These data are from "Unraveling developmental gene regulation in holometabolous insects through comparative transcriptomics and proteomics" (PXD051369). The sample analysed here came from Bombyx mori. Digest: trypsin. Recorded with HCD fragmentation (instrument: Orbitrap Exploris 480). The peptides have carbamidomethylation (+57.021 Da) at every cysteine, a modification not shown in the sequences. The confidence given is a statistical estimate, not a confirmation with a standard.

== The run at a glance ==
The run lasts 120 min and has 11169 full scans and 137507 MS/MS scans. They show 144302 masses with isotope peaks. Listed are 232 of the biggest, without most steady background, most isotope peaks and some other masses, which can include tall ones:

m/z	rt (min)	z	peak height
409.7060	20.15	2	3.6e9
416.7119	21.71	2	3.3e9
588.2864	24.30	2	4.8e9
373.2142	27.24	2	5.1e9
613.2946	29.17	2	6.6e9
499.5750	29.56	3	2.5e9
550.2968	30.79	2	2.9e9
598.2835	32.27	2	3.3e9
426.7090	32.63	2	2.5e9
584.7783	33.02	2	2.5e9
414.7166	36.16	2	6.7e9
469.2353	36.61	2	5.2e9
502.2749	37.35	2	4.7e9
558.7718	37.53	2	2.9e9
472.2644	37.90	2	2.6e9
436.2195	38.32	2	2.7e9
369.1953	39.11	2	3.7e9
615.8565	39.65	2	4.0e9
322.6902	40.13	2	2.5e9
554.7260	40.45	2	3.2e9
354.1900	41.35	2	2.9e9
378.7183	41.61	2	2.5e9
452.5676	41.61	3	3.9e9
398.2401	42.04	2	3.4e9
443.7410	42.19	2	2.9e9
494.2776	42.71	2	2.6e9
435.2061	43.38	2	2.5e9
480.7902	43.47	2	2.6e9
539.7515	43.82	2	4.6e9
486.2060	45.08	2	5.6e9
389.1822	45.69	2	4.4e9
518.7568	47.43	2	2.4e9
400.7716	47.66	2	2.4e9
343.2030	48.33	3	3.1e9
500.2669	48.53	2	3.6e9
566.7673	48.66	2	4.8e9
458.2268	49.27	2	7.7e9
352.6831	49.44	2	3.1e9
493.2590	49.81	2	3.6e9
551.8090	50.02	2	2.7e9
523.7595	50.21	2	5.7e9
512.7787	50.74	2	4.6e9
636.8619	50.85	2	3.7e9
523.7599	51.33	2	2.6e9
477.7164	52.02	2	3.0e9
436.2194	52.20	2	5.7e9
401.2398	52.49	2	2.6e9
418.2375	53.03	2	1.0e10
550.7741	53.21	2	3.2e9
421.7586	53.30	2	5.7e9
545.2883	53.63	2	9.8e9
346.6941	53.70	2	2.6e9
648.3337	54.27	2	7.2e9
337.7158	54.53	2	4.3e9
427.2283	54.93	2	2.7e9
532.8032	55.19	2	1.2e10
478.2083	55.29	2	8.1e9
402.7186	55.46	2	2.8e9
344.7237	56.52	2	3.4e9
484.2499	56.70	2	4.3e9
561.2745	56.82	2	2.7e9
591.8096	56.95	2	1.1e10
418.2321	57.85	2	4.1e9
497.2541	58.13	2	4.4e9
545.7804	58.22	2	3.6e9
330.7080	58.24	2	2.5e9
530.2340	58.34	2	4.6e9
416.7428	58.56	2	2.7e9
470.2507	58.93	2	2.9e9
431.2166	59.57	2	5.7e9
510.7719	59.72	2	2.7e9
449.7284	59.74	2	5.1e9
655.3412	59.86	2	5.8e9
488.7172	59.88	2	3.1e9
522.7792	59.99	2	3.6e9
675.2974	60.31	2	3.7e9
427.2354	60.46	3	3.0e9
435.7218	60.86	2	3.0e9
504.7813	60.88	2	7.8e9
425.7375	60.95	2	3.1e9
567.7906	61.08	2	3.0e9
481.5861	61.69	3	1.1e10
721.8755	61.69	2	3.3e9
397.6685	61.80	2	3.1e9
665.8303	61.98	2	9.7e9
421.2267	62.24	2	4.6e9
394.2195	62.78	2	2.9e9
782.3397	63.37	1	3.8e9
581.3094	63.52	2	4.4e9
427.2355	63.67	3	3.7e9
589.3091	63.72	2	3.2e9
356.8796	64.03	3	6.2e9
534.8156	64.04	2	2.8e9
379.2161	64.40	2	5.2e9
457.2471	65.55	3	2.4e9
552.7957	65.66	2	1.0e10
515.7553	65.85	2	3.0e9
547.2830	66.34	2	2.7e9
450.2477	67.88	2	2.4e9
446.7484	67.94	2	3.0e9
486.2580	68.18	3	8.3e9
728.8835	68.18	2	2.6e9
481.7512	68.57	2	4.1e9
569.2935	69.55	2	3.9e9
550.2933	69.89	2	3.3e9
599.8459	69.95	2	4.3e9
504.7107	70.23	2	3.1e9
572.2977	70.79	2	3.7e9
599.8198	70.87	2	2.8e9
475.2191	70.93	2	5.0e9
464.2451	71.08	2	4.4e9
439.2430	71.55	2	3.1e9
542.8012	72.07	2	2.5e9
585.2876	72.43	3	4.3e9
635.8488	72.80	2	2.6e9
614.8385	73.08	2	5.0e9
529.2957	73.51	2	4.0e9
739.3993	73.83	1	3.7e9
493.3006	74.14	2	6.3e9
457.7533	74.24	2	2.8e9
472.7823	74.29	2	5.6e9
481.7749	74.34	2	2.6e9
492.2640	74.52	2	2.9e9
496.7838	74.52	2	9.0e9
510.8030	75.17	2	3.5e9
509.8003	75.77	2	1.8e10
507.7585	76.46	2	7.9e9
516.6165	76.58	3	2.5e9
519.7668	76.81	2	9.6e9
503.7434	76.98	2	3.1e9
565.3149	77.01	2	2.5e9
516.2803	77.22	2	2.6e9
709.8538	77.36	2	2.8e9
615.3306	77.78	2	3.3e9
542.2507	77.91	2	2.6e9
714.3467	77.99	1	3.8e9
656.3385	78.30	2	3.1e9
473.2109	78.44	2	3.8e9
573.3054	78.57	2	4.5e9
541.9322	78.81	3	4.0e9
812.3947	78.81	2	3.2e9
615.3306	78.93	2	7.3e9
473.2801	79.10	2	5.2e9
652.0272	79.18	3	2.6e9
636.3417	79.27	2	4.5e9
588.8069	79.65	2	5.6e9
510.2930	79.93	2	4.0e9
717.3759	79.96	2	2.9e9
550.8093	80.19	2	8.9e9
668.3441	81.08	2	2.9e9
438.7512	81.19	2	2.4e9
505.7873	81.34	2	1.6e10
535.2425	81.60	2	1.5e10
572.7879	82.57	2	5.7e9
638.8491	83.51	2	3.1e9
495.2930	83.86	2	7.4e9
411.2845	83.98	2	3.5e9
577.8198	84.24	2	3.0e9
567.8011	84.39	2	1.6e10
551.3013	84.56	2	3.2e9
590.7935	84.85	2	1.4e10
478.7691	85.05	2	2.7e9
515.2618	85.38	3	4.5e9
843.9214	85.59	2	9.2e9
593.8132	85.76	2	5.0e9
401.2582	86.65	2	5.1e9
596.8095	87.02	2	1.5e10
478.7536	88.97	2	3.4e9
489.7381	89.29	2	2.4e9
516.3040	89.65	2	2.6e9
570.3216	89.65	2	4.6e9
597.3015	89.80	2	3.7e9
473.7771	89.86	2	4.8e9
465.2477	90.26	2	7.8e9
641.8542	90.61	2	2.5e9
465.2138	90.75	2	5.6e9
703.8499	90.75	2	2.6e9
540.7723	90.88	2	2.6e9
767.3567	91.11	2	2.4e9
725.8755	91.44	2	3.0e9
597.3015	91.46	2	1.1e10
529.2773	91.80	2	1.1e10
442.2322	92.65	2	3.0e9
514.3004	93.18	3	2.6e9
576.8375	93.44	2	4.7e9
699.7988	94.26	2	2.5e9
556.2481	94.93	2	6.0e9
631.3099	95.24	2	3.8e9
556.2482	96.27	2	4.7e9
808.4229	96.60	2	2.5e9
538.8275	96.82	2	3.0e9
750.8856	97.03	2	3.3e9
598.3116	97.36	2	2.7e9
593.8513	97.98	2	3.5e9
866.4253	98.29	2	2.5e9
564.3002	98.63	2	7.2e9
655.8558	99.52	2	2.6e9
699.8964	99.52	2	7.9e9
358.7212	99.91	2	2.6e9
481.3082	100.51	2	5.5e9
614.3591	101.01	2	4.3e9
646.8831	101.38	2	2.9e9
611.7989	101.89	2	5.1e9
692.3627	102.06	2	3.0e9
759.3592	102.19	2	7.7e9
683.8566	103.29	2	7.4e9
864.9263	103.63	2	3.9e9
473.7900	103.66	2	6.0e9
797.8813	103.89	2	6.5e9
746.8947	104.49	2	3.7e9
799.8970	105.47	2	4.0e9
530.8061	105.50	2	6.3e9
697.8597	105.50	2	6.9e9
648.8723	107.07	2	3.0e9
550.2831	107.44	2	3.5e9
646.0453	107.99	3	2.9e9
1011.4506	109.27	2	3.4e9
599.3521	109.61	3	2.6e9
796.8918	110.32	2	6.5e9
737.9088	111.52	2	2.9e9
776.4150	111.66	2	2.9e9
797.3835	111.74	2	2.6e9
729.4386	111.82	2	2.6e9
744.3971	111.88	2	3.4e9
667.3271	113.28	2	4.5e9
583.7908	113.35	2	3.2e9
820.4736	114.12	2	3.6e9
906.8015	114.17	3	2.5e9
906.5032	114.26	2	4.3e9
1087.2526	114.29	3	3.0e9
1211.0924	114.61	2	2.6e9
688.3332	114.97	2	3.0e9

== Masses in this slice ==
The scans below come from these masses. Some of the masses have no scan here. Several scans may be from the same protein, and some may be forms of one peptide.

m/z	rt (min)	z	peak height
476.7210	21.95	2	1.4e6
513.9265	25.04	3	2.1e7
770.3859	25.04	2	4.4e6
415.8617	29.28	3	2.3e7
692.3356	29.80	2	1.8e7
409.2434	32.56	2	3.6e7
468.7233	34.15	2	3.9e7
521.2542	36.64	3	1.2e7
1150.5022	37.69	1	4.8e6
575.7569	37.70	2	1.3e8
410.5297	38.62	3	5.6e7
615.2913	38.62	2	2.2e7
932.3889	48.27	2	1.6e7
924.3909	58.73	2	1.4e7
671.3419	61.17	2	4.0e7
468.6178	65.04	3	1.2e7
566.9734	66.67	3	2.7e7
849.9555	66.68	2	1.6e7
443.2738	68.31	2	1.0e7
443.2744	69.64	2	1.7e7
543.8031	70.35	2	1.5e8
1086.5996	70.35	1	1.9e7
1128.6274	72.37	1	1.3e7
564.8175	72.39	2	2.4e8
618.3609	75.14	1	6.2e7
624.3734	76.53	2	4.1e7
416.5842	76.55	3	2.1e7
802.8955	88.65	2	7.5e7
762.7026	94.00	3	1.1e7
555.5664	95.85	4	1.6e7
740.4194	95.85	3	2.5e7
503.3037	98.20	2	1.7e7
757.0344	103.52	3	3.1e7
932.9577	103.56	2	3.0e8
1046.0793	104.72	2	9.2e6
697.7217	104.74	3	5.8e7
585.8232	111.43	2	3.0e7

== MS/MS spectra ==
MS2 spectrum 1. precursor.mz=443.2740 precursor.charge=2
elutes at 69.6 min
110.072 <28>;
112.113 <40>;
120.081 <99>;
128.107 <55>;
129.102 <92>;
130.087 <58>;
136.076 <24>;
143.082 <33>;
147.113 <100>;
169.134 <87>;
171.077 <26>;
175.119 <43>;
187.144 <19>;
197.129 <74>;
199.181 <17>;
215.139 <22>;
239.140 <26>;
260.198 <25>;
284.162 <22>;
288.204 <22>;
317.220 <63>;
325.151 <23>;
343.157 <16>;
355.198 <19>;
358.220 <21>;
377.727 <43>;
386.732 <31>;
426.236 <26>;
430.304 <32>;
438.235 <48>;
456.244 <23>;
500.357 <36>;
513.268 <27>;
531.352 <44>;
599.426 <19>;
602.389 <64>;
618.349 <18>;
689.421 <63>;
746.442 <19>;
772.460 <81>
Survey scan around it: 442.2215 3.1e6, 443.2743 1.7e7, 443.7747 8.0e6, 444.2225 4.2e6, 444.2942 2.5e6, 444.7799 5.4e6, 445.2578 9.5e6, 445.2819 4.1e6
Sequence: [+26.0157]-LGSATIGLK, 0.85
From: Proteasome subunit alpha type (A0A8R1WES0)
Explained peaks:
a1 112.113
y1-H2O 129.102
y1-NH3 130.087
y1 147.113
a2 169.134
internal TI-CO 187.144
b2 197.129
internal TI 215.139
y2 260.198
b3 284.162
y3 317.220
b4 355.198
y4 430.304
b5-H2O 438.235
b5 456.244
y5 531.352
y6 602.389
y7 689.421
y8 746.442

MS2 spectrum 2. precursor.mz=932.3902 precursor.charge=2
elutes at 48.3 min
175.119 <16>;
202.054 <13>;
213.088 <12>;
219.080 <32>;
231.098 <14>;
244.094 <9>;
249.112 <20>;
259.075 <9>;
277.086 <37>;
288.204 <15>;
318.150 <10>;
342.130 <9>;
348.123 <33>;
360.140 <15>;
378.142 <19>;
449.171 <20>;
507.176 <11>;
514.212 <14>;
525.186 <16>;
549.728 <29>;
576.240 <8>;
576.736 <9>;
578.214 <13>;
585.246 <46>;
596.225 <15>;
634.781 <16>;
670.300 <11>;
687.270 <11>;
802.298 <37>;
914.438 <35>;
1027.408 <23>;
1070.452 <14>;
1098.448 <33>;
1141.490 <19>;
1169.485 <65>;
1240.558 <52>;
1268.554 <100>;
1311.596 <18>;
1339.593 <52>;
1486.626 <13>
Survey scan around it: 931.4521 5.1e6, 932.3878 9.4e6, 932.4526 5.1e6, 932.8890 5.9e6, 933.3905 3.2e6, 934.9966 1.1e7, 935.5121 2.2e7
Sequence: DQGDDRDPQAAVAM[+15.9949]ETE, 0.99
From: Proteasome subunit alpha type (A0A8R1WES0)
Explained peaks:
internal DP 213.088
internal AM[+15.9949] 219.080
y2-H2O 231.098
b2 244.094
y2 249.112
internal M[+15.9949]E-H2O 259.075
internal M[+15.9949]E 277.086
internal VAM[+15.9949] 318.150
internal AM[+15.9949]E 348.123
y3-H2O 360.140
internal AM[+15.9949]ET 449.171
y4-H2O 507.176
b9^2+ 514.212
y4 525.186
b10^2+ 549.728
b11-H2O^2+ 576.240
b11-NH3^2+ 576.736
y5-H2O 578.214
b11^2+ 585.246
y5 596.225
b12^2+ 634.781
b13^2+ 670.300
b6 687.270
b7 802.298
b9 1027.408
a10 1070.452
b10 1098.448
a11 1141.490
b11 1169.485
a12 1240.558
b12 1268.554
a13 1311.596
b13 1339.593
b14 1486.626

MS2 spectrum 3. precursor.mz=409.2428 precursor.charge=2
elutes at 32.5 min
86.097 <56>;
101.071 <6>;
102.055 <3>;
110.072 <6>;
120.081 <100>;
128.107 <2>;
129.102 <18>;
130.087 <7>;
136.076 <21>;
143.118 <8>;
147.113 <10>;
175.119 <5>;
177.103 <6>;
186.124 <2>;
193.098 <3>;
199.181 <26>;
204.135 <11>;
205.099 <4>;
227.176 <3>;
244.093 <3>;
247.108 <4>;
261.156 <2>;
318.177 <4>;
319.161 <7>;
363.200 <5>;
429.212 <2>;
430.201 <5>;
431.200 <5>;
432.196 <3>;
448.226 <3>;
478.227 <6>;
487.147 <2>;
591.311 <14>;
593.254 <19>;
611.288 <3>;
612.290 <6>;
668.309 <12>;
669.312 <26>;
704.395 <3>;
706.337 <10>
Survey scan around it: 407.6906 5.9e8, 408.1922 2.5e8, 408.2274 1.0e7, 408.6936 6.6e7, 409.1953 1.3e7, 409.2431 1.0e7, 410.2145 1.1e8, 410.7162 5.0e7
Sequence: LISSVGNK, 0.99
From: Proteasome subunit alpha type (A0A8R1WES0)
Explained peaks:
Imm-L/I 86.097
y1-H2O 129.102
y1-NH3 130.087
y1 147.113
a2 199.181
b2 227.176
y2 261.156
y3 318.177
y6 591.311
y7 704.395
Likely also present: LLDDTSR/2 at m/z 410.21, with y1 175.119, y3 363.200, y4 478.227, y5 593.254, y6 706.337

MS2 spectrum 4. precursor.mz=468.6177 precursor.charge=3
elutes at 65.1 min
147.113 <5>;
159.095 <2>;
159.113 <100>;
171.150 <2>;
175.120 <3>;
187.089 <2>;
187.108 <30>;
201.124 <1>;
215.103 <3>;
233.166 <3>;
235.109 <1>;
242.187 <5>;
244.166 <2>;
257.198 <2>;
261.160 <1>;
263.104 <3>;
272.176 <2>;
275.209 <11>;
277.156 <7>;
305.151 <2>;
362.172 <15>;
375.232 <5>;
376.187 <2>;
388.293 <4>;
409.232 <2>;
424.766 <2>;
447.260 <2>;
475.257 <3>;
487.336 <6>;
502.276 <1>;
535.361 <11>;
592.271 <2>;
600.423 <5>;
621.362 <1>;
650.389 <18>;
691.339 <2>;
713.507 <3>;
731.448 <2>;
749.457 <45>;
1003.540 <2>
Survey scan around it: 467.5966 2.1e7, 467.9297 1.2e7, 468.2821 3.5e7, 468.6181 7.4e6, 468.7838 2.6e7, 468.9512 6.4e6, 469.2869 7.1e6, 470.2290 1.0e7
Sequence: NKDYAVLIALKR, 0.90
From: Proteasome subunit alpha type (A0A8R1WES0)
Explained peaks:
y1 175.120
y4 487.336
b5 592.271
y5 600.423
b6 691.339
y6 713.507
Likely also present: SVVDFLKK/2 at m/z 468.28, with y1 147.113, b2 187.108, y2 275.209, y3 388.293, y4 535.361, y5 650.389, y6 749.457

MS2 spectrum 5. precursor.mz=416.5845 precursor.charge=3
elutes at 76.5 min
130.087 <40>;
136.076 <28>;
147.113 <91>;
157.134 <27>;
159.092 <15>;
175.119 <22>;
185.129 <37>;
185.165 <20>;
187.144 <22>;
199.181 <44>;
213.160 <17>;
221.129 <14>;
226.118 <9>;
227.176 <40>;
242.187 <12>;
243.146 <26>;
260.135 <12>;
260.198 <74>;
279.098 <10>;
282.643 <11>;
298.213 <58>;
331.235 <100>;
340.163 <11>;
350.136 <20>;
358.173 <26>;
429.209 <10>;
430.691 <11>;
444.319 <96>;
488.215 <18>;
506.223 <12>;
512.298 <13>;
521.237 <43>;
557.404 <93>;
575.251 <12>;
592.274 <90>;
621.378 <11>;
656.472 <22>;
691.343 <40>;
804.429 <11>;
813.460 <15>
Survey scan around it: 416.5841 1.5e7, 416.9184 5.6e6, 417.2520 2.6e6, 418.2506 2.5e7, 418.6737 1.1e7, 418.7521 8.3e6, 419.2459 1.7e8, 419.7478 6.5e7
Relative to scan 4, the neutral mass is about 156.10 Da lighter. Recurring here: scan 4's b5 and b6. Moved by the same mass: that scan's y4 to 331.235 (y3 here), y5 to 444.319 (y4 here), y6 to 557.404 (y5 here).
Sequence: NKDYAVLIALK, 0.99
From: Proteasome subunit alpha type (A0A8R1WES0)
Explained peaks:
y1-NH3 130.087
Imm-Y 136.076
y1 147.113
internal IA-CO 157.134
internal IA 185.129
internal VL-CO 185.165
internal LI-CO 199.181
internal VL 213.160
b2-NH3 226.118
internal LI 227.176
y2-H2O 242.187
b2 243.146
y2 260.198
internal DY 279.098
internal LIA 298.213
y3 331.235
b3-H2O 340.163
internal DYA 350.136
b3 358.173
y4 444.319
b4 521.237
y5 557.404
b5-NH3 575.251
b5 592.274
y6 656.472
b6 691.343
b7 804.429

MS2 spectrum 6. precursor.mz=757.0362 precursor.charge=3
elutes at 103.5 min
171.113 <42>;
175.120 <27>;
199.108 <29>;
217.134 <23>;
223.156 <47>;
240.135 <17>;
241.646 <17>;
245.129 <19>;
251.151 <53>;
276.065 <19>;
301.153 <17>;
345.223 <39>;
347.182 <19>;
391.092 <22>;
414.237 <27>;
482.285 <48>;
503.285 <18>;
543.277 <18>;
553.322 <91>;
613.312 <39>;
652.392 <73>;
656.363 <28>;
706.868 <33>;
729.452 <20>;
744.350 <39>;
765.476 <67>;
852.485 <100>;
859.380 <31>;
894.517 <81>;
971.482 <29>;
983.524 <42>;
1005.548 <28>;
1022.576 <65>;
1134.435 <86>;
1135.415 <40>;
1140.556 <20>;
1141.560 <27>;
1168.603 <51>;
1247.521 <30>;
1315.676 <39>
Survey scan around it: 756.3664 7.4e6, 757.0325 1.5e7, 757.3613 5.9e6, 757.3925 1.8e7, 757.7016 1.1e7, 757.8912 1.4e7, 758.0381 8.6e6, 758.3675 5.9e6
Sequence: HLNTFMDCDLQELVAHGLR, 0.99
From: Proteasome subunit alpha type (A0A8R1WES0)
Explained peaks:
internal VA 171.113
y1 175.120
a2 223.156
y4^2+ 241.646
b2 251.151
internal DC 276.065
y3 345.223
b3-H2O 347.182
internal DCD 391.092
y4 482.285
y9-NH3^2+ 503.285
y5 553.322
b5 613.312
y6 652.392
b6 744.350
y7 765.476
b7 859.380
y8 894.517
y9-NH3 1005.548
y9 1022.576
b9 1134.435
b10 1247.521

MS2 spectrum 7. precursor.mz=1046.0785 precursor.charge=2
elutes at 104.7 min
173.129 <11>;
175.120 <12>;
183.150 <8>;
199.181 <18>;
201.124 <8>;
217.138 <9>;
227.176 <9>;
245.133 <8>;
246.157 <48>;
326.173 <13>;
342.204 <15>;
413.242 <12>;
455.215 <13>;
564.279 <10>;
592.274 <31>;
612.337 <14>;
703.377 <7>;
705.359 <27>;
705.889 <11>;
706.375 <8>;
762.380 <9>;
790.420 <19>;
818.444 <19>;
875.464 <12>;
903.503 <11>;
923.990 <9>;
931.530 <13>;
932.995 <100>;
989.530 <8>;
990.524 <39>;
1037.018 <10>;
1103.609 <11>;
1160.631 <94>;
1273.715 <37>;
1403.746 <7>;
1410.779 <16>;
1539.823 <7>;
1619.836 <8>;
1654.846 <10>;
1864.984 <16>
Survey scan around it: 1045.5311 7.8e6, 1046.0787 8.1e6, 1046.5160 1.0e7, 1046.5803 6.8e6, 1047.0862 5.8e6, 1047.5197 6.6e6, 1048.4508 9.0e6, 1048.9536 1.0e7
Sequence: IIPIDEHIGISISGLTADAR, 0.99
From: Proteasome subunit alpha type (A0A8R1WES0)
Explained peaks:
internal IS-CO 173.129
y1 175.120
a2 199.181
internal IS 201.124
b2 227.176
y2 246.157
internal PID 326.173
internal PIDE 455.215
internal PIDEH 592.274
y7 703.377
internal PIDEHI 705.359
y14^2+ 705.889
b7 818.444
y17-H2O^2+ 875.464
y18-H2O^2+ 923.990
b8 931.530
y18^2+ 932.995
y19^2+ 989.530
y10 990.524
y11 1103.609
y12 1160.631
y13 1273.715
y14 1410.779
y15 1539.823
y16 1654.846
y18 1864.984

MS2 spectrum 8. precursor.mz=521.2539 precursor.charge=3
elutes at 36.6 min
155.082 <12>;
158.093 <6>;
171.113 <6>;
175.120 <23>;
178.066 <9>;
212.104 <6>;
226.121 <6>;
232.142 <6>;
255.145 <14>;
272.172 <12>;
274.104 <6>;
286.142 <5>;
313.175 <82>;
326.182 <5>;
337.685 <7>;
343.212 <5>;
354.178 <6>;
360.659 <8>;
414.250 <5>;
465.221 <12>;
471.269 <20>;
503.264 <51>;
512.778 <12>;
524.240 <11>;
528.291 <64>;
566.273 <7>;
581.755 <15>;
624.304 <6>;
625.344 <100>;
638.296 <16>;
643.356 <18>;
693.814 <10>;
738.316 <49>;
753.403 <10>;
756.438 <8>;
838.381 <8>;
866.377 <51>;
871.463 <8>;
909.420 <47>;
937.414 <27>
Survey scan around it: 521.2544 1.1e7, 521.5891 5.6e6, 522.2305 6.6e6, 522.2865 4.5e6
Sequence: none found

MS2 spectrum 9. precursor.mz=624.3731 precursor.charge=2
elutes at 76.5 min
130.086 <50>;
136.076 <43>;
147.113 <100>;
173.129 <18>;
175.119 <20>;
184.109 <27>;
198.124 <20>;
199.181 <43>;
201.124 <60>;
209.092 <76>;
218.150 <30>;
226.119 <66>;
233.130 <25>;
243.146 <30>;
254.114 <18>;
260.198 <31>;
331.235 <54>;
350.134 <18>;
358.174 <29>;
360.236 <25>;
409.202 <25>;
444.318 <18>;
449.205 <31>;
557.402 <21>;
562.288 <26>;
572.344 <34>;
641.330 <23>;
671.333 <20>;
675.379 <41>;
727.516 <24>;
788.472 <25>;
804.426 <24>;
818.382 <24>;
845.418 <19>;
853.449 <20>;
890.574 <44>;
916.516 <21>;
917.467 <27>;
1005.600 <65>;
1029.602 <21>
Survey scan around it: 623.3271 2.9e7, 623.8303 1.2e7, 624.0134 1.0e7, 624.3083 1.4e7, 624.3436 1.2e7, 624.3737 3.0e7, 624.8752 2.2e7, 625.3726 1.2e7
Same neutral mass as scan 5, at another charge and at about the same time. The peaks in common include scan 5's b2, b3, b7, y1, y2, y3, y4 and y5.
Sequence: NKDYAVLIALK, 0.99
From: Proteasome subunit alpha type (A0A8R1WES0)
Explained peaks:
y1-NH3 130.086
Imm-Y 136.076
y1 147.113
b2-NH3 226.119
b2 243.146
y2 260.198
y3 331.235
internal DYA 350.134
b3 358.174
y4 444.318
internal DYAV 449.205
y5 557.402
y7 727.516
b7 804.426
y8 890.574
y9 1005.600

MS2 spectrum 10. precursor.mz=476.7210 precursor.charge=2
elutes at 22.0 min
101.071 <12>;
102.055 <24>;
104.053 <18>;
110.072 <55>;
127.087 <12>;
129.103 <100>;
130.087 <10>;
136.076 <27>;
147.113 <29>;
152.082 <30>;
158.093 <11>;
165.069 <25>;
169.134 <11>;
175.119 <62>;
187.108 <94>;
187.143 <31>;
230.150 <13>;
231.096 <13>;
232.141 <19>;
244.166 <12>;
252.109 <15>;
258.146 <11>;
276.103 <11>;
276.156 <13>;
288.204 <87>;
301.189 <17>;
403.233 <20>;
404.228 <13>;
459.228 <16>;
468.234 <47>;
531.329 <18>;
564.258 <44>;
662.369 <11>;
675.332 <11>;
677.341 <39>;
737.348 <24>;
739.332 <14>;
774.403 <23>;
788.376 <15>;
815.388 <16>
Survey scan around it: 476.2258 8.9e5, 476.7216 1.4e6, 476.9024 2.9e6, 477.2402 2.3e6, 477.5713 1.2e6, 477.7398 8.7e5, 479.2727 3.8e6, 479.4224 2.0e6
Sequence: M[+15.9949]QICTQR, 0.99
From: Proteasome subunit alpha type (A0A8R1WES0)
Explained peaks:
Imm-Q 101.071
Imm-M 104.053
y1-NH3 158.093
y1 175.119
b2 276.103
y3 404.228
y4 564.258
y5 677.341
y6-NH3 788.376

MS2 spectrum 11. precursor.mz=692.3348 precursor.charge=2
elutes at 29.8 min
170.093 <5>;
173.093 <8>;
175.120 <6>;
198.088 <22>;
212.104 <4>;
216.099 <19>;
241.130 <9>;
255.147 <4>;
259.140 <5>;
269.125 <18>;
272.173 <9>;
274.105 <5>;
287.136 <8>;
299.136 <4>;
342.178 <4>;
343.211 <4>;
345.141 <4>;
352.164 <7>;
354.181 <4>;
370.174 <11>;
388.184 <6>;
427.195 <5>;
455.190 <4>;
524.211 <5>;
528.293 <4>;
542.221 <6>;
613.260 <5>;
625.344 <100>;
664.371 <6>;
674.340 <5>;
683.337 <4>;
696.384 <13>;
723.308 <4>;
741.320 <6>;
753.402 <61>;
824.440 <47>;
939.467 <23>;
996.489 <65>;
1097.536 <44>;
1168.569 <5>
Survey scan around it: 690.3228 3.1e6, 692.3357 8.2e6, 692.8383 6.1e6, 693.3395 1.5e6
Sequence: GGTATGDAGAPGGAAPR, 0.99
From: Proteasome subunit alpha type (A0A8R1WES0)
Explained peaks:
internal TA 173.093
y1 175.120
b3-H2O 198.088
internal PGG 212.104
b3 216.099
y2-NH3 255.147
a4 259.140
b4-H2O 269.125
y2 272.173
internal TGD 274.105
b4 287.136
y3 343.211
internal ATGD 345.141
internal PGGAA 354.181
b5-H2O 370.174
b5 388.184
b6-H2O 427.195
y6 528.293
b7-H2O 542.221
b8-H2O 613.260
y7 625.344
precursor-H2O^2+ 683.337
y8 696.384
b10-H2O 741.320
y9 753.402
y10 824.440
y11 939.467
y12 996.489
y13 1097.536
y14 1168.569

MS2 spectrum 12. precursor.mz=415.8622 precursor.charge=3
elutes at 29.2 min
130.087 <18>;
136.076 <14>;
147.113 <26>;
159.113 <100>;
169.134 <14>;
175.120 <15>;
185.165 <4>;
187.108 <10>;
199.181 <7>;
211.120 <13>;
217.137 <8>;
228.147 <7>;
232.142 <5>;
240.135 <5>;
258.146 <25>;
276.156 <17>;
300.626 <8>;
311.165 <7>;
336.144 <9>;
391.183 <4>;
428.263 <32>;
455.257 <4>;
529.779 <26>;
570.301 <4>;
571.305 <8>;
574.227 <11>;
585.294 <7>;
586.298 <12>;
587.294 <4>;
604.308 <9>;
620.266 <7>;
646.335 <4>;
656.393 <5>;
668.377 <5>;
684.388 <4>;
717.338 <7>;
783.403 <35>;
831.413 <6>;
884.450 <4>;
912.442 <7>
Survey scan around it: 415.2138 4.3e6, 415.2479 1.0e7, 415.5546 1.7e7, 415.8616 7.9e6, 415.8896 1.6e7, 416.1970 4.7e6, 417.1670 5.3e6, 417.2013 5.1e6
Sequence: YSHDAPM[+15.9949]PVGR, 0.99
From: Proteasome subunit alpha type (A0A8R1WES0)
Explained peaks:
Imm-Y 136.076
y1 175.120
y2 232.142
b6^2+ 336.144
y4 428.263
b5 574.227

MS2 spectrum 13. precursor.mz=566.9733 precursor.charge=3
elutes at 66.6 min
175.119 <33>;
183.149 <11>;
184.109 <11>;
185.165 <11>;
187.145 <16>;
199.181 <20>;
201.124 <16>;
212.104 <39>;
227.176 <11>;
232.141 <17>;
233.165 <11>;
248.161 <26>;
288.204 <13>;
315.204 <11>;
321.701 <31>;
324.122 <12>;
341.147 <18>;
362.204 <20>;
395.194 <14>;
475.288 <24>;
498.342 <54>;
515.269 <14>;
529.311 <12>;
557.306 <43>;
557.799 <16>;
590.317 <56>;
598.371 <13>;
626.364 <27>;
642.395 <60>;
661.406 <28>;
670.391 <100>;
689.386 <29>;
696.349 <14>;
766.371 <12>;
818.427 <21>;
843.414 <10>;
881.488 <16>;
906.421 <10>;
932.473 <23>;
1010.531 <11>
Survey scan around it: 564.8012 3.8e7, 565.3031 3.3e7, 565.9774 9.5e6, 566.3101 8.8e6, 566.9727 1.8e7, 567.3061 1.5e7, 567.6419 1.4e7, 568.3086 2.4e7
Sequence: ALRDTLPNEVDLNTK, 0.99
From: Proteasome subunit alpha type (A0A8R1WES0)
Explained peaks:
internal PN-CO 184.109
internal PN 212.104
y2 248.161
internal PNE 341.147
y3 362.204
y4 475.288
y9^2+ 515.269
a5 529.311
b5 557.306
y5 590.317
a6 642.395
b6 670.391
y6 689.386
y7 818.427
b8 881.488
y8 932.473
b9 1010.531

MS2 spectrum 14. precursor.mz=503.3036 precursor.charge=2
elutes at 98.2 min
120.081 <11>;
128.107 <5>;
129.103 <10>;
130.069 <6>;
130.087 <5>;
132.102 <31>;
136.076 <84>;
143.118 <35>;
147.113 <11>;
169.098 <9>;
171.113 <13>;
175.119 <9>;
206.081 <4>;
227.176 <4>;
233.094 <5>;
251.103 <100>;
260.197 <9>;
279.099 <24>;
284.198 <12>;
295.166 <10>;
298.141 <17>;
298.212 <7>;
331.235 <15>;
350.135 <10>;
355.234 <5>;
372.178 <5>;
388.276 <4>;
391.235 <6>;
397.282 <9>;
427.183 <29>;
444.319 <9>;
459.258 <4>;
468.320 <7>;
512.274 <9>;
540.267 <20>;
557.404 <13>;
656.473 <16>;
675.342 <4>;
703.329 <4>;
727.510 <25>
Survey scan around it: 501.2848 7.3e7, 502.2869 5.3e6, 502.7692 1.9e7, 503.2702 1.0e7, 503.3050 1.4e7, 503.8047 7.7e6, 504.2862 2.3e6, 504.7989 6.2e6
Against scan 9, this peptide measures about 242.14 Da lighter. The peaks in common include that scan's y1, y2, y3, y4, y5 and y7.
Sequence: DYAVLIALK, 0.99
From: Proteasome subunit alpha type (A0A8R1WES0)
Explained peaks:
y1-H2O 129.103
y1-NH3 130.087
Imm-Y 136.076
internal AV-CO 143.118
y1 147.113
internal AV 171.113
internal LI 227.176
a2 251.103
y2 260.197
b2 279.099
internal AVL 284.198
internal LIA 298.212
y3 331.235
b3 350.135
internal AVLI 397.282
y4 444.319
y5 557.404
y6 656.473
y7 727.510

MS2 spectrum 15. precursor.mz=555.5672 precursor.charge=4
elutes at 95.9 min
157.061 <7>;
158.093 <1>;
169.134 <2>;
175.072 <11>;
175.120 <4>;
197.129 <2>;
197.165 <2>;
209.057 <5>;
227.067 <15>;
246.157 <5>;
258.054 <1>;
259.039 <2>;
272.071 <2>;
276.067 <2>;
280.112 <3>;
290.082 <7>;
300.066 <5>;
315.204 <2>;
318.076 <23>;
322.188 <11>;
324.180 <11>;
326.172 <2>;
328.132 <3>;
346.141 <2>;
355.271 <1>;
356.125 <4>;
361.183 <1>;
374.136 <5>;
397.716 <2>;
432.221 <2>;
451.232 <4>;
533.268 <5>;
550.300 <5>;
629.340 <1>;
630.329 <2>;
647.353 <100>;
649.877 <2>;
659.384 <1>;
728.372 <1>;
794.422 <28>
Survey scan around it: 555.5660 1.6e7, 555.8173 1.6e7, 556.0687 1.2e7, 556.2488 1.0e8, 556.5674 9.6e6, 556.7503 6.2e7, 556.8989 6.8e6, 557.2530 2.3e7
Compared with scan 7, the neutral mass is about 128.10 Da heavier. The peaks in common include that scan's y1 and y2. Shifted by that mass: that scan's b2 to 355.271 (b3 here).
Sequence: KIIPIDEHIGISISGLTADAR, 0.90
From: Proteasome subunit alpha type (A0A8R1WES0)
Explained peaks:
y1-NH3 158.093
b3-H2O^2+ 169.134
y1 175.120
y2 246.157
b3 355.271
y3 361.183
y4 432.221
y5 533.268
b12-H2O^2+ 649.877

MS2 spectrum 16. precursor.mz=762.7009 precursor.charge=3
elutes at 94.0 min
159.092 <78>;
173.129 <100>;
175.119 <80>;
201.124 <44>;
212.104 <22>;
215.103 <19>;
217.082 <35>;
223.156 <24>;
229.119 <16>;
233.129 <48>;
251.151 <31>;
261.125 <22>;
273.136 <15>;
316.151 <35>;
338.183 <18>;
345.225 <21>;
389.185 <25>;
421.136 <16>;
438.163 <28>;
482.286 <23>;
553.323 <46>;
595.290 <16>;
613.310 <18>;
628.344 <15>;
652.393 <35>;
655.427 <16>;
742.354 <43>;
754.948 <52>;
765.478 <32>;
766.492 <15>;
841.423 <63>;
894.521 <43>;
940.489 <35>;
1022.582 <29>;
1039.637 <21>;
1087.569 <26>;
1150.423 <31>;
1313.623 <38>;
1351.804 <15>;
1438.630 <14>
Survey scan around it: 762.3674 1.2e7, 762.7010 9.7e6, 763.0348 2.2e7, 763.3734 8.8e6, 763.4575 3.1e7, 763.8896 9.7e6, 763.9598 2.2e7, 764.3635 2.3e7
Sequence: HLNTFM[+15.9949]DCDLQELVAHGLR as its M+1 isotope, 0.99
From: Proteasome subunit alpha type (A0A8R1WES0)
Explained peaks:
y1 175.119
a2 223.156
y4-NH3^2+ 233.129
b2 251.151
y3 345.225
y4 482.286
y5 553.323
b5 613.310
y6 652.393
y7 765.478
y8 894.521
y9 1022.582
b9 1150.423

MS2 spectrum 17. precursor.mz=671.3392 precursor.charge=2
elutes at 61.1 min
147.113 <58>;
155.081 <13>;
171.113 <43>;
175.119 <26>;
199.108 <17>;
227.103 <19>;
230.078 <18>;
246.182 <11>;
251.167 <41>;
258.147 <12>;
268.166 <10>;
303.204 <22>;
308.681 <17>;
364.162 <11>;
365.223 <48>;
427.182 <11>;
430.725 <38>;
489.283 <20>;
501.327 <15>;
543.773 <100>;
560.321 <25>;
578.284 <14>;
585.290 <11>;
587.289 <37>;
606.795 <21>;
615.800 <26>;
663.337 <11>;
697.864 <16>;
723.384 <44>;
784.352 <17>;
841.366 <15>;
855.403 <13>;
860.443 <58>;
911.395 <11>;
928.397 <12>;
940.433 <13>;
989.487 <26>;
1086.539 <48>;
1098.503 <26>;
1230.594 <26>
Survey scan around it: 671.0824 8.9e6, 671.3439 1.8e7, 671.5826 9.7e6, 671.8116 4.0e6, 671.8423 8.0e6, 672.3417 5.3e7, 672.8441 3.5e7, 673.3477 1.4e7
Sequence: not identified

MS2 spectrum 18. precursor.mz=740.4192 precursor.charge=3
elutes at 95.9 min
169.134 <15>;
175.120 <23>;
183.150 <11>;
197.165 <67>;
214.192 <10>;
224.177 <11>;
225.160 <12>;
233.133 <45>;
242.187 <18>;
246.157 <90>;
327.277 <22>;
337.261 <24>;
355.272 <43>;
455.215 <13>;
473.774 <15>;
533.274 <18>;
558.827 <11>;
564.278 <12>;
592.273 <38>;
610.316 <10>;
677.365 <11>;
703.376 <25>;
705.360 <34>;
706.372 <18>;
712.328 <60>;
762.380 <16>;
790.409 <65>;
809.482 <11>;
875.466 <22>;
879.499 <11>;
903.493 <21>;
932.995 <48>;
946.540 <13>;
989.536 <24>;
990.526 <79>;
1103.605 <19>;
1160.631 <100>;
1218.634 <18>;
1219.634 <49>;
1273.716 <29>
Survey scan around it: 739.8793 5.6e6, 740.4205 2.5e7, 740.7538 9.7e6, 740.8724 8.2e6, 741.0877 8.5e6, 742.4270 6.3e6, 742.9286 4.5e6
The same neutral mass as scan 15, at another charge and at about the same time. The peaks in common include scan 15's b3, y1, y2 and y5.
Sequence: KIIPIDEHIGISISGLTADAR, 0.99
From: Proteasome subunit alpha type (A0A8R1WES0)
Explained peaks:
b3-H2O^2+ 169.134
y1 175.120
a2 214.192
b2-H2O 224.177
b2-NH3 225.160
b2 242.187
y2 246.157
a3 327.277
b3-H2O 337.261
b3 355.272
internal PIDE 455.215
b8^2+ 473.774
y5 533.274
b10^2+ 558.827
internal PIDEH 592.273
y7 703.376
internal PIDEHI 705.360
y8 790.409
b7 809.482
y17-H2O^2+ 875.466
y9 903.493
y18^2+ 932.995
b8 946.540
y19^2+ 989.536
y10 990.526
y11 1103.605
y12 1160.631
y13 1273.716

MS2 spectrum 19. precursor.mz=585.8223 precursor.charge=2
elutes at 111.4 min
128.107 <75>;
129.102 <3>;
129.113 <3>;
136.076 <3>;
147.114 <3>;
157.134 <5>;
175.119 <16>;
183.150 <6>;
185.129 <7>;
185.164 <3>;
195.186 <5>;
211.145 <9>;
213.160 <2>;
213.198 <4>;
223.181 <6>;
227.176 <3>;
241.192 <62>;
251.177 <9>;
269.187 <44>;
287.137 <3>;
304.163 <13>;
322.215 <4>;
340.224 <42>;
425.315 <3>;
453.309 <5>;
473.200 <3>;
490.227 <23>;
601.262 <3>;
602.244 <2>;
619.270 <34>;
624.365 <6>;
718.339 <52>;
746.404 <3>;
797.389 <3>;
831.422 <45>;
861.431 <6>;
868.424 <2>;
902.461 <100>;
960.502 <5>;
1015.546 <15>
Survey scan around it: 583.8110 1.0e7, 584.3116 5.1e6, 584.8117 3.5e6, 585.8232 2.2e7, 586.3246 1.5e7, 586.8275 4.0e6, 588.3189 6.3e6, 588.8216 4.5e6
Sequence: [+42.0106]-LLALVEGEER, 0.85
From: Proteasome subunit alpha type (A0A8R1WES0)
Explained peaks:
a1 128.107
Imm-R 129.113
internal LA-CO 157.134
y1 175.119
internal LA 185.129
internal LV-CO 185.164
internal LV 213.160
a2 241.192
b2-H2O 251.177
b2 269.187
y2-NH3 287.137
y2 304.163
b3-H2O 322.215
b3 340.224
a4 425.315
b4 453.309
y4-NH3 473.200
y4 490.227
y5-H2O 601.262
y5-NH3 602.244
y5 619.270
y6 718.339
y7 831.422
y8 902.461
y9 1015.546

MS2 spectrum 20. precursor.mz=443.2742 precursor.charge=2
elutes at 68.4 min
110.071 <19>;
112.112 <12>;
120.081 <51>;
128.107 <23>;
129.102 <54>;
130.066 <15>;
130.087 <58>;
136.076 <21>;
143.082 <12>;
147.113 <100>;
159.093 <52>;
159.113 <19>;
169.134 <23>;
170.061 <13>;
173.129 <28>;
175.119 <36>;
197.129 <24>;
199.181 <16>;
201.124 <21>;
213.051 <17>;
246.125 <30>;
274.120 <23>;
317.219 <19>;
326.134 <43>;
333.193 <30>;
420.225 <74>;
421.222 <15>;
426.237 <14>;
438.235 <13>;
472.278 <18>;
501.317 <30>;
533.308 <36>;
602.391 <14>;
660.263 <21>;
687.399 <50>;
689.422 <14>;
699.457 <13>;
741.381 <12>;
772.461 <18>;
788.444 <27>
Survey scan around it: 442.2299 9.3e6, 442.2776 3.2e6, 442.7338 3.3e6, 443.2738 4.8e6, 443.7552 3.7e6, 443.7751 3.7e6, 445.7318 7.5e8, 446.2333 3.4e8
The same precursor as scan 1. Recurring here: that scan's b2, y1, y3, y6 and y7.
Sequence: [+26.0157]-LGSATIGLK, 0.55
From: Proteasome subunit alpha type (A0A8R1WES0), if the peptide is right
Explained peaks:
a1 112.112
y1-H2O 129.102
y1-NH3 130.087
y1 147.113
a2 169.134
b2 197.129
y3 317.219
b5-H2O 438.235
y6 602.391
y7 689.422

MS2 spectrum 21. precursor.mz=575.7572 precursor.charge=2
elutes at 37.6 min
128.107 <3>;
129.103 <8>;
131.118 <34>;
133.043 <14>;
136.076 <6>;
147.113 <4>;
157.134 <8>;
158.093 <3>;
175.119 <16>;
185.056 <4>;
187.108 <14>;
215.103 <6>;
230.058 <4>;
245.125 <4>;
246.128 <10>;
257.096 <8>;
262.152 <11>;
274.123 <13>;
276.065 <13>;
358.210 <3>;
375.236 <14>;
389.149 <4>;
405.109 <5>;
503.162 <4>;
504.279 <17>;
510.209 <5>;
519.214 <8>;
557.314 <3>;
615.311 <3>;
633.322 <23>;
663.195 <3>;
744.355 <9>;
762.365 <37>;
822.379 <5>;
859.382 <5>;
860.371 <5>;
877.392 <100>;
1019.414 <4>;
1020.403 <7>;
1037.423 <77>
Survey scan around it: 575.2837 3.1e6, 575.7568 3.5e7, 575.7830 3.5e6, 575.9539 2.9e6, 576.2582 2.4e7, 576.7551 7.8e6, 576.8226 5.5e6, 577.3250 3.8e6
Sequence: ICDEEELSR, 0.99
From: Proteasome subunit alpha type (A0A8R1WES0)
Explained peaks:
Imm-C(cam) 133.043
y1-NH3 158.093
y1 175.119
y2-NH3 245.125
a2 246.128
y2 262.152
b2 274.123
internal CD 276.065
y3-NH3 358.210
y3 375.236
b3 389.149
internal CDE 405.109
internal DEEE 503.162
y4 504.279
y8-H2O^2+ 510.209
y8^2+ 519.214
y5-H2O 615.311
y5 633.322
y6-H2O 744.355
y6 762.365
y7-H2O 859.382
y7-NH3 860.371
y7 877.392
y8-H2O 1019.414
y8-NH3 1020.403
y8 1037.423

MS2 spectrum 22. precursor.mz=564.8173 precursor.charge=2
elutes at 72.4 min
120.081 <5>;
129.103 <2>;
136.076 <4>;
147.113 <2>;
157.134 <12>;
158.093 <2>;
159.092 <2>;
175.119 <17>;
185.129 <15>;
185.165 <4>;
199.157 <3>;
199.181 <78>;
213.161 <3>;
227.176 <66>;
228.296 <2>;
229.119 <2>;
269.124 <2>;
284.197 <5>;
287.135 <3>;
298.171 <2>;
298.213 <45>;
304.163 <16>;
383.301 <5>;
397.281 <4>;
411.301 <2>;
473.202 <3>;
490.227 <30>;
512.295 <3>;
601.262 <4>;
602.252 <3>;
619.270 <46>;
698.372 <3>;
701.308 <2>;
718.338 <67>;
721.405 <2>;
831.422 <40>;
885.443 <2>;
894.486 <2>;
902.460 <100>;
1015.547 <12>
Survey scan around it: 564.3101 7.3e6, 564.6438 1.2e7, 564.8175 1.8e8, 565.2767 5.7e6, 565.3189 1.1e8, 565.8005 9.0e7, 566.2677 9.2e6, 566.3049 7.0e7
Relative to scan 19, the neutral mass is about 42.01 Da lighter. Recurring here: scan 19's y1, y2, y4, y5, y6, y7, y8 and y9. Moved by the same mass: scan 19's b2 to 227.176, b3 to 298.213, b4 to 411.301.
Sequence: LLALVEGEER, 0.99
From: Proteasome subunit alpha type (A0A8R1WES0)
Explained peaks:
internal LA-CO 157.134
y1-NH3 158.093
y1 175.119
internal LA 185.129
internal LV-CO 185.165
a2 199.181
internal LV 213.161
b2 227.176
internal VE 229.119
internal ALV 284.197
y2-NH3 287.135
b3 298.213
y2 304.163
a4 383.301
internal LALV 397.281
b4 411.301
y4-NH3 473.202
y4 490.227
y5-H2O 601.262
y5 619.270
y6-NH3 701.308
y6 718.338
y7 831.422
y8 902.460
y9 1015.547

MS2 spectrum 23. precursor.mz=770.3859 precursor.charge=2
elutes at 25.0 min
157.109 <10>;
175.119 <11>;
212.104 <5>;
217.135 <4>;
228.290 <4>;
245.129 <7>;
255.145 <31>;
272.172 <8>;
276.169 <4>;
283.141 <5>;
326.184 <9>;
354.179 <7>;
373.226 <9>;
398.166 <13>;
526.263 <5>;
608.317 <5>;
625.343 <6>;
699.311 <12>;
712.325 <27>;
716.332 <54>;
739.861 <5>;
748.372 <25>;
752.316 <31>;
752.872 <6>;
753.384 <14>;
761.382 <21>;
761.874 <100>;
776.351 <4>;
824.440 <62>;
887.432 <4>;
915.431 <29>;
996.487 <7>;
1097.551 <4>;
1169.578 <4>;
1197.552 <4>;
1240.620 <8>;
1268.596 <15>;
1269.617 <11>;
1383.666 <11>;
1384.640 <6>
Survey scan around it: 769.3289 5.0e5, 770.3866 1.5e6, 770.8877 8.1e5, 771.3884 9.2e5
Relative to scan 11, the neutral mass is about 156.10 Da heavier. Shared peaks include scan 11's y1, y2, y7, y10 and y12.
Sequence: RGGTATGDAGAPGGAAPR, 0.99
From: Proteasome subunit alpha type (A0A8R1WES0)
Explained peaks:
y1-H2O 157.109
y1 175.119
internal PGG 212.104
y2-NH3 255.145
y2 272.172
internal GAPG 283.141
y3-NH3 326.184
internal PGGAA 354.179
y7-NH3 608.317
y7 625.343
b8-NH3 699.311
b8 716.332
precursor-H2O^2+ 761.382
precursor-NH3^2+ 761.874
y10 824.440
a11 887.432
b11 915.431
y12 996.487
b15 1197.552
b16 1268.596
y15 1269.617
y17 1383.666

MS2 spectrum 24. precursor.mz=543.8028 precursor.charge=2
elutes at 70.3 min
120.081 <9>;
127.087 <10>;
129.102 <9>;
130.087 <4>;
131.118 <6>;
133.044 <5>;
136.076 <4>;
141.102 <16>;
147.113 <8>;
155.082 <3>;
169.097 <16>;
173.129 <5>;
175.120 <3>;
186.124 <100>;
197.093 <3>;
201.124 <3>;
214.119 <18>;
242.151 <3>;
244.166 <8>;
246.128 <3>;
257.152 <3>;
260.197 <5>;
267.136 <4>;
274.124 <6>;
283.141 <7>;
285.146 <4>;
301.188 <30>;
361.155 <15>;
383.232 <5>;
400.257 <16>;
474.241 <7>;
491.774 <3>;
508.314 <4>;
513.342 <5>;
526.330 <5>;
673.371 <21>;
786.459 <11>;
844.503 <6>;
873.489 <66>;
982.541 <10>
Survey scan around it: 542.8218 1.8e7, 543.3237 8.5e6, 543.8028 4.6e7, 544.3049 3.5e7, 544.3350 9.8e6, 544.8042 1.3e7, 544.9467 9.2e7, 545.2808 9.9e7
Sequence: NVSICIVGPK, 0.99
From: Proteasome subunit alpha type (A0A8R1WES0)
Explained peaks:
internal GP-CO 127.087
y1-H2O 129.102
y1-NH3 130.087
Imm-C(cam) 133.044
y1 147.113
internal GP 155.082
internal SI-CO 173.129
a2 186.124
b2-NH3 197.093
internal SI 201.124
b2 214.119
y2 244.166
internal IC-CO 246.128
internal IC 274.124
b3-H2O 283.141
y3 301.188
internal SIC 361.155
y4-NH3 383.232
y4 400.257
internal SICI 474.241
y5 513.342
y6 673.371
y7 786.459
y8 873.489

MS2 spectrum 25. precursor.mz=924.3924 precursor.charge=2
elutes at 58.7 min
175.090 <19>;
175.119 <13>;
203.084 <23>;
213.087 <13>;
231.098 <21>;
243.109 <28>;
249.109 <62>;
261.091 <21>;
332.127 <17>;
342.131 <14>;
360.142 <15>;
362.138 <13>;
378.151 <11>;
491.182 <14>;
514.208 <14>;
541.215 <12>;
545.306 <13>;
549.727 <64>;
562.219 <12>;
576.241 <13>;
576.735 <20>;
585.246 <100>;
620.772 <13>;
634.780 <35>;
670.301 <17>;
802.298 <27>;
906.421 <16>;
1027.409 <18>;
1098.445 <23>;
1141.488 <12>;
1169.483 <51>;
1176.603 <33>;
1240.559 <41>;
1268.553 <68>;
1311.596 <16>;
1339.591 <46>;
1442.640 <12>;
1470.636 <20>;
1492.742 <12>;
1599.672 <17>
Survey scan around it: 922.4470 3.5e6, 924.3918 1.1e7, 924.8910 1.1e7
Against scan 2, the neutral mass is about 16.00 Da lighter. The peaks in common include scan 2's b10^2+, b11, b11^2+, b12, b12^2+, b13, b13^2+ and y2. Moved by the same mass: scan 2's b14 to 1470.636.
Sequence: DQGDDRDPQAAVAMETE, 0.99
From: Proteasome subunit alpha type (A0A8R1WES0)
Explained peaks:
internal AM-CO 175.090
internal AM 203.084
internal DP 213.087
y2-H2O 231.098
y2 249.109
internal ME 261.091
internal AME 332.127
y3-H2O 360.142
internal MET 362.138
y3 378.151
y4-H2O 491.182
b9^2+ 514.208
b10-NH3^2+ 541.215
b10^2+ 549.727
y5-H2O 562.219
b11-H2O^2+ 576.241
b11-NH3^2+ 576.735
b11^2+ 585.246
b12^2+ 634.780
b13^2+ 670.301
b7 802.298
b9 1027.409
b10 1098.445
a11 1141.488
b11 1169.483
a12 1240.559
b12 1268.553
a13 1311.596
b13 1339.591
a14 1442.640
b14 1470.636
b15 1599.672

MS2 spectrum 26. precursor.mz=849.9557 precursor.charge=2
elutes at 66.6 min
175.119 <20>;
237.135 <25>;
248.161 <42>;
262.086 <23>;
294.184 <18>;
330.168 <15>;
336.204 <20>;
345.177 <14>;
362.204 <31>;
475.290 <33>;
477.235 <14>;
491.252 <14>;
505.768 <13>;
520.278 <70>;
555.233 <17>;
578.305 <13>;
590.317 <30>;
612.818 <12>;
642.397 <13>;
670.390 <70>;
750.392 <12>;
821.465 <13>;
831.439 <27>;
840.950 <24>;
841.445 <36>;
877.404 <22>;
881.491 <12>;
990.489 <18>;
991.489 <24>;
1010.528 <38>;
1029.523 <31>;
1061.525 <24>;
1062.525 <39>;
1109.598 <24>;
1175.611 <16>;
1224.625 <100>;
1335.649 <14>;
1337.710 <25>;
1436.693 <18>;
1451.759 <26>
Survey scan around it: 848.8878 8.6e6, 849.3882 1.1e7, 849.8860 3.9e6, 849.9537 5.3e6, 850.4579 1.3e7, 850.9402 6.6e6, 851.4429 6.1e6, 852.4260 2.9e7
The same neutral mass as scan 13, at another charge and at about the same time. The peaks in common include scan 13's b6, b8, b9, y2, y3, y4 and y5.
Sequence: ALRDTLPNEVDLNTK, 0.99
From: Proteasome subunit alpha type (A0A8R1WES0)
Explained peaks:
y2 248.161
internal DTL 330.168
y3-NH3 345.177
y3 362.204
y4 475.290
b9^2+ 505.768
y5 590.317
b11^2+ 612.818
a6 642.397
b6 670.390
precursor-H2O^2+ 840.950
precursor-NH3^2+ 841.445
b8 881.491
b9 1010.528
y9 1029.523
b10 1109.598
b11 1224.625
b12 1337.710
b13 1451.759

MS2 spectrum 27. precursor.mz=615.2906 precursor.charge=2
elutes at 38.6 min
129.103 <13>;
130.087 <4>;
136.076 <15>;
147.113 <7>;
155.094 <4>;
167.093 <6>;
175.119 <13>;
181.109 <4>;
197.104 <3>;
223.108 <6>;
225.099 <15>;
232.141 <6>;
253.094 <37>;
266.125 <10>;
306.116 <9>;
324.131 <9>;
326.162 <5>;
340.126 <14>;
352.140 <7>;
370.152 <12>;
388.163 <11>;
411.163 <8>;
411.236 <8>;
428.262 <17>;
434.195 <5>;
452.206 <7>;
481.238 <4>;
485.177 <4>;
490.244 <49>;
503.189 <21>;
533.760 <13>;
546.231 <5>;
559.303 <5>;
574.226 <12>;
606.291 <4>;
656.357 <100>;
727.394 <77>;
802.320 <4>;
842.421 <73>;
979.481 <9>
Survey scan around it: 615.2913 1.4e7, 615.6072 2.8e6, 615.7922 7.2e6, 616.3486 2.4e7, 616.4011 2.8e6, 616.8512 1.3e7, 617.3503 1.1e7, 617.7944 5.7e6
Compared with scan 12, this peptide measures about 16.00 Da lighter. The peaks in common include that scan's b5, y1, y2 and y4.
Sequence: YSHDAPMPVGR, 0.99
From: Proteasome subunit alpha type (A0A8R1WES0)
Explained peaks:
Imm-Y 136.076
y1 175.119
internal SH-CO 197.104
a2 223.108
internal SH 225.099
y2 232.141
internal HD 253.094
internal HDA 324.131
internal SHD 340.126
b3-H2O 370.152
b3 388.163
internal SHDA 411.163
y4-NH3 411.236
y4 428.262
y9-H2O^2+ 481.238
b4-H2O 485.177
y9^2+ 490.244
b4 503.189
y10^2+ 533.760
a5 546.231
y5 559.303
b5 574.226
precursor-H2O^2+ 606.291
y6 656.357
y7 727.394
b7 802.320
y8 842.421
y9 979.481

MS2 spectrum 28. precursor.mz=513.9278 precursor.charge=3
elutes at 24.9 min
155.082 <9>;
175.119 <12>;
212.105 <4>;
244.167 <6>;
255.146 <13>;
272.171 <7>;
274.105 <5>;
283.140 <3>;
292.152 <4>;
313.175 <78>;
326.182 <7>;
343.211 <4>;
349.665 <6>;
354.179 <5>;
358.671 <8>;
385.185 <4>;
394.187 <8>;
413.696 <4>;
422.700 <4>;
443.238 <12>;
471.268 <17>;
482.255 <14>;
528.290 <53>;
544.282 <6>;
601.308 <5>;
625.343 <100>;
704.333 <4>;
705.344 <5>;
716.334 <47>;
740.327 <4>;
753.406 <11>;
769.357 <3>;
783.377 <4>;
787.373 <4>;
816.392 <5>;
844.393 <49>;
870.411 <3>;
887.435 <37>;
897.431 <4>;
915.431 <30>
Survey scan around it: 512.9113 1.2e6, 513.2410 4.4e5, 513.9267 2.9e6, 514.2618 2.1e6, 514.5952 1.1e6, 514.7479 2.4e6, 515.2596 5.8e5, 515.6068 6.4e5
Same neutral mass as scan 23, in a different charge state and at about the same time. The peaks in common include that scan's b8, b11, y1, y2 and y7.
Sequence: RGGTATGDAGAPGGAAPR, 0.99
From: Proteasome subunit alpha type (A0A8R1WES0)
Explained peaks:
internal PG 155.082
y1 175.119
internal PGG 212.105
y2-NH3 255.146
y2 272.171
internal TGD 274.105
internal GAPG 283.140
b7-H2O^2+ 292.152
y7^2+ 313.175
y3-NH3 326.182
y3 343.211
b8-H2O^2+ 349.665
internal PGGAA 354.179
b8^2+ 358.671
b9-H2O^2+ 385.185
b9^2+ 394.187
b10-H2O^2+ 413.696
b10^2+ 422.700
b5 443.238
y5 471.268
y6 528.290
b6 544.282
b7 601.308
y7 625.343
b8 716.334
y9 753.406
b9-H2O 769.357
b9 787.373
b10 844.393
a11 887.435
b11 915.431

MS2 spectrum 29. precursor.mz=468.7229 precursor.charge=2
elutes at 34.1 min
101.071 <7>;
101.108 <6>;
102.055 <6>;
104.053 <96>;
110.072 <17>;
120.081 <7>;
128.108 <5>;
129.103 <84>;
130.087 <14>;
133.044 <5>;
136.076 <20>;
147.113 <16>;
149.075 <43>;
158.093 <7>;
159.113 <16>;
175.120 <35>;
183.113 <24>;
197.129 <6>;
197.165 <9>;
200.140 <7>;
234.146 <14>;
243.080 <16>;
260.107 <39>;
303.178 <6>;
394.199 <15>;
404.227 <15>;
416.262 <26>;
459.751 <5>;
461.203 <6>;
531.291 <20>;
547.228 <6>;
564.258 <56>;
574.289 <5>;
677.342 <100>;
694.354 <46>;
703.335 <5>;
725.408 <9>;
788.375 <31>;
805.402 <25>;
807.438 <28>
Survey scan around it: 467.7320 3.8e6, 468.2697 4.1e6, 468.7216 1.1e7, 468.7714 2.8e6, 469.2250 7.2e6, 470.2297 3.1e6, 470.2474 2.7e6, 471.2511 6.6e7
Compared with scan 10, this peptide measures about 16.00 Da lighter. The peaks in common include that scan's y1, y3, y4 and y5. Moved by the same mass: scan 10's b2 to 260.107.
Sequence: MQICTQR, 0.99
From: Proteasome subunit alpha type (A0A8R1WES0)
Explained peaks:
Imm-Q 101.071
Imm-M 104.053
Imm-C(cam) 133.044
y1-NH3 158.093
y1 175.120
b2-NH3 243.080
b2 260.107
y2 303.178
y6-H2O^2+ 394.199
y3 404.227
y4-NH3 547.228
y4 564.258
y5 677.342
y6-NH3 788.375
y6 805.402

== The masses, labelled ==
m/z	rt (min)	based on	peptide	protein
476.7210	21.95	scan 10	M[+15.9949]QICTQR	Proteasome subunit alpha type (A0A8R1WES0)
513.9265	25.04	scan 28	RGGTATGDAGAPGGAAPR	Proteasome subunit alpha type (A0A8R1WES0)
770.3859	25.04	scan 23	RGGTATGDAGAPGGAAPR	Proteasome subunit alpha type (A0A8R1WES0)
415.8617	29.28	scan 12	YSHDAPM[+15.9949]PVGR	Proteasome subunit alpha type (A0A8R1WES0)
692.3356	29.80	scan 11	GGTATGDAGAPGGAAPR	Proteasome subunit alpha type (A0A8R1WES0)
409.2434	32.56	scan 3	LISSVGNK	Proteasome subunit alpha type (A0A8R1WES0)
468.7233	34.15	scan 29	MQICTQR	Proteasome subunit alpha type (A0A8R1WES0)
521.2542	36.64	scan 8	unknown	-
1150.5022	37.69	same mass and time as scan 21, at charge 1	ICDEEELSR	Proteasome subunit alpha type (A0A8R1WES0)
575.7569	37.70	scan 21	ICDEEELSR	Proteasome subunit alpha type (A0A8R1WES0)
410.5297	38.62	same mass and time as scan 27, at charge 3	YSHDAPMPVGR	Proteasome subunit alpha type (A0A8R1WES0)
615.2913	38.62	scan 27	YSHDAPMPVGR	Proteasome subunit alpha type (A0A8R1WES0)
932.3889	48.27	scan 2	DQGDDRDPQAAVAM[+15.9949]ETE	Proteasome subunit alpha type (A0A8R1WES0)
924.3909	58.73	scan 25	DQGDDRDPQAAVAMETE	Proteasome subunit alpha type (A0A8R1WES0)
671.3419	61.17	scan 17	unknown	-
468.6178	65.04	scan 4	NKDYAVLIALKR	Proteasome subunit alpha type (A0A8R1WES0)
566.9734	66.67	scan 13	ALRDTLPNEVDLNTK	Proteasome subunit alpha type (A0A8R1WES0)
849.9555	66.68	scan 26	ALRDTLPNEVDLNTK	Proteasome subunit alpha type (A0A8R1WES0)
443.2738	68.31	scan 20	[+26.0157]-LGSATIGLK (uncertain)	Proteasome subunit alpha type (A0A8R1WES0), if the peptide is right
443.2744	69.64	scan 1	[+26.0157]-LGSATIGLK	Proteasome subunit alpha type (A0A8R1WES0)
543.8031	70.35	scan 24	NVSICIVGPK	Proteasome subunit alpha type (A0A8R1WES0)
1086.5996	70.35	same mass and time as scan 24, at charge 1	NVSICIVGPK	Proteasome subunit alpha type (A0A8R1WES0)
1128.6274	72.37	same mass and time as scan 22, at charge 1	LLALVEGEER	Proteasome subunit alpha type (A0A8R1WES0)
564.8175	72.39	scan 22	LLALVEGEER	Proteasome subunit alpha type (A0A8R1WES0)
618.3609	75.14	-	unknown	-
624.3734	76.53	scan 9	NKDYAVLIALK	Proteasome subunit alpha type (A0A8R1WES0)
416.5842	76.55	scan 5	NKDYAVLIALK	Proteasome subunit alpha type (A0A8R1WES0)
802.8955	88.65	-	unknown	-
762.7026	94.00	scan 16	HLNTFM[+15.9949]DCDLQELVAHGLR as its M+1 isotope	Proteasome subunit alpha type (A0A8R1WES0)
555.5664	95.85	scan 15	KIIPIDEHIGISISGLTADAR	Proteasome subunit alpha type (A0A8R1WES0)
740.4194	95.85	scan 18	KIIPIDEHIGISISGLTADAR	Proteasome subunit alpha type (A0A8R1WES0)
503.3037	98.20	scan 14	DYAVLIALK	Proteasome subunit alpha type (A0A8R1WES0)
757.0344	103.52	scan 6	HLNTFMDCDLQELVAHGLR	Proteasome subunit alpha type (A0A8R1WES0)
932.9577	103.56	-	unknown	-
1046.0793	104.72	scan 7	IIPIDEHIGISISGLTADAR	Proteasome subunit alpha type (A0A8R1WES0)
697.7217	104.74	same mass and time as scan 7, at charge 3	IIPIDEHIGISISGLTADAR	Proteasome subunit alpha type (A0A8R1WES0)
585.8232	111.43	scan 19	[+42.0106]-LLALVEGEER	Proteasome subunit alpha type (A0A8R1WES0)

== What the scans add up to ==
- Scans 1, 2, 3, 4, 5, 6, 7, 9, 10, 11, 12, 13, 14, 15, 16, 18, 19, 21, 22, 23, 24, 25, 26, 27, 28 and 29: 17 peptides of Proteasome subunit alpha type (A0A8R1WES0). These scans cover residues 31-51, 62-82, 97-122, 175-218 and 223-276 of its 276 residues. Scan 20 may belong here too.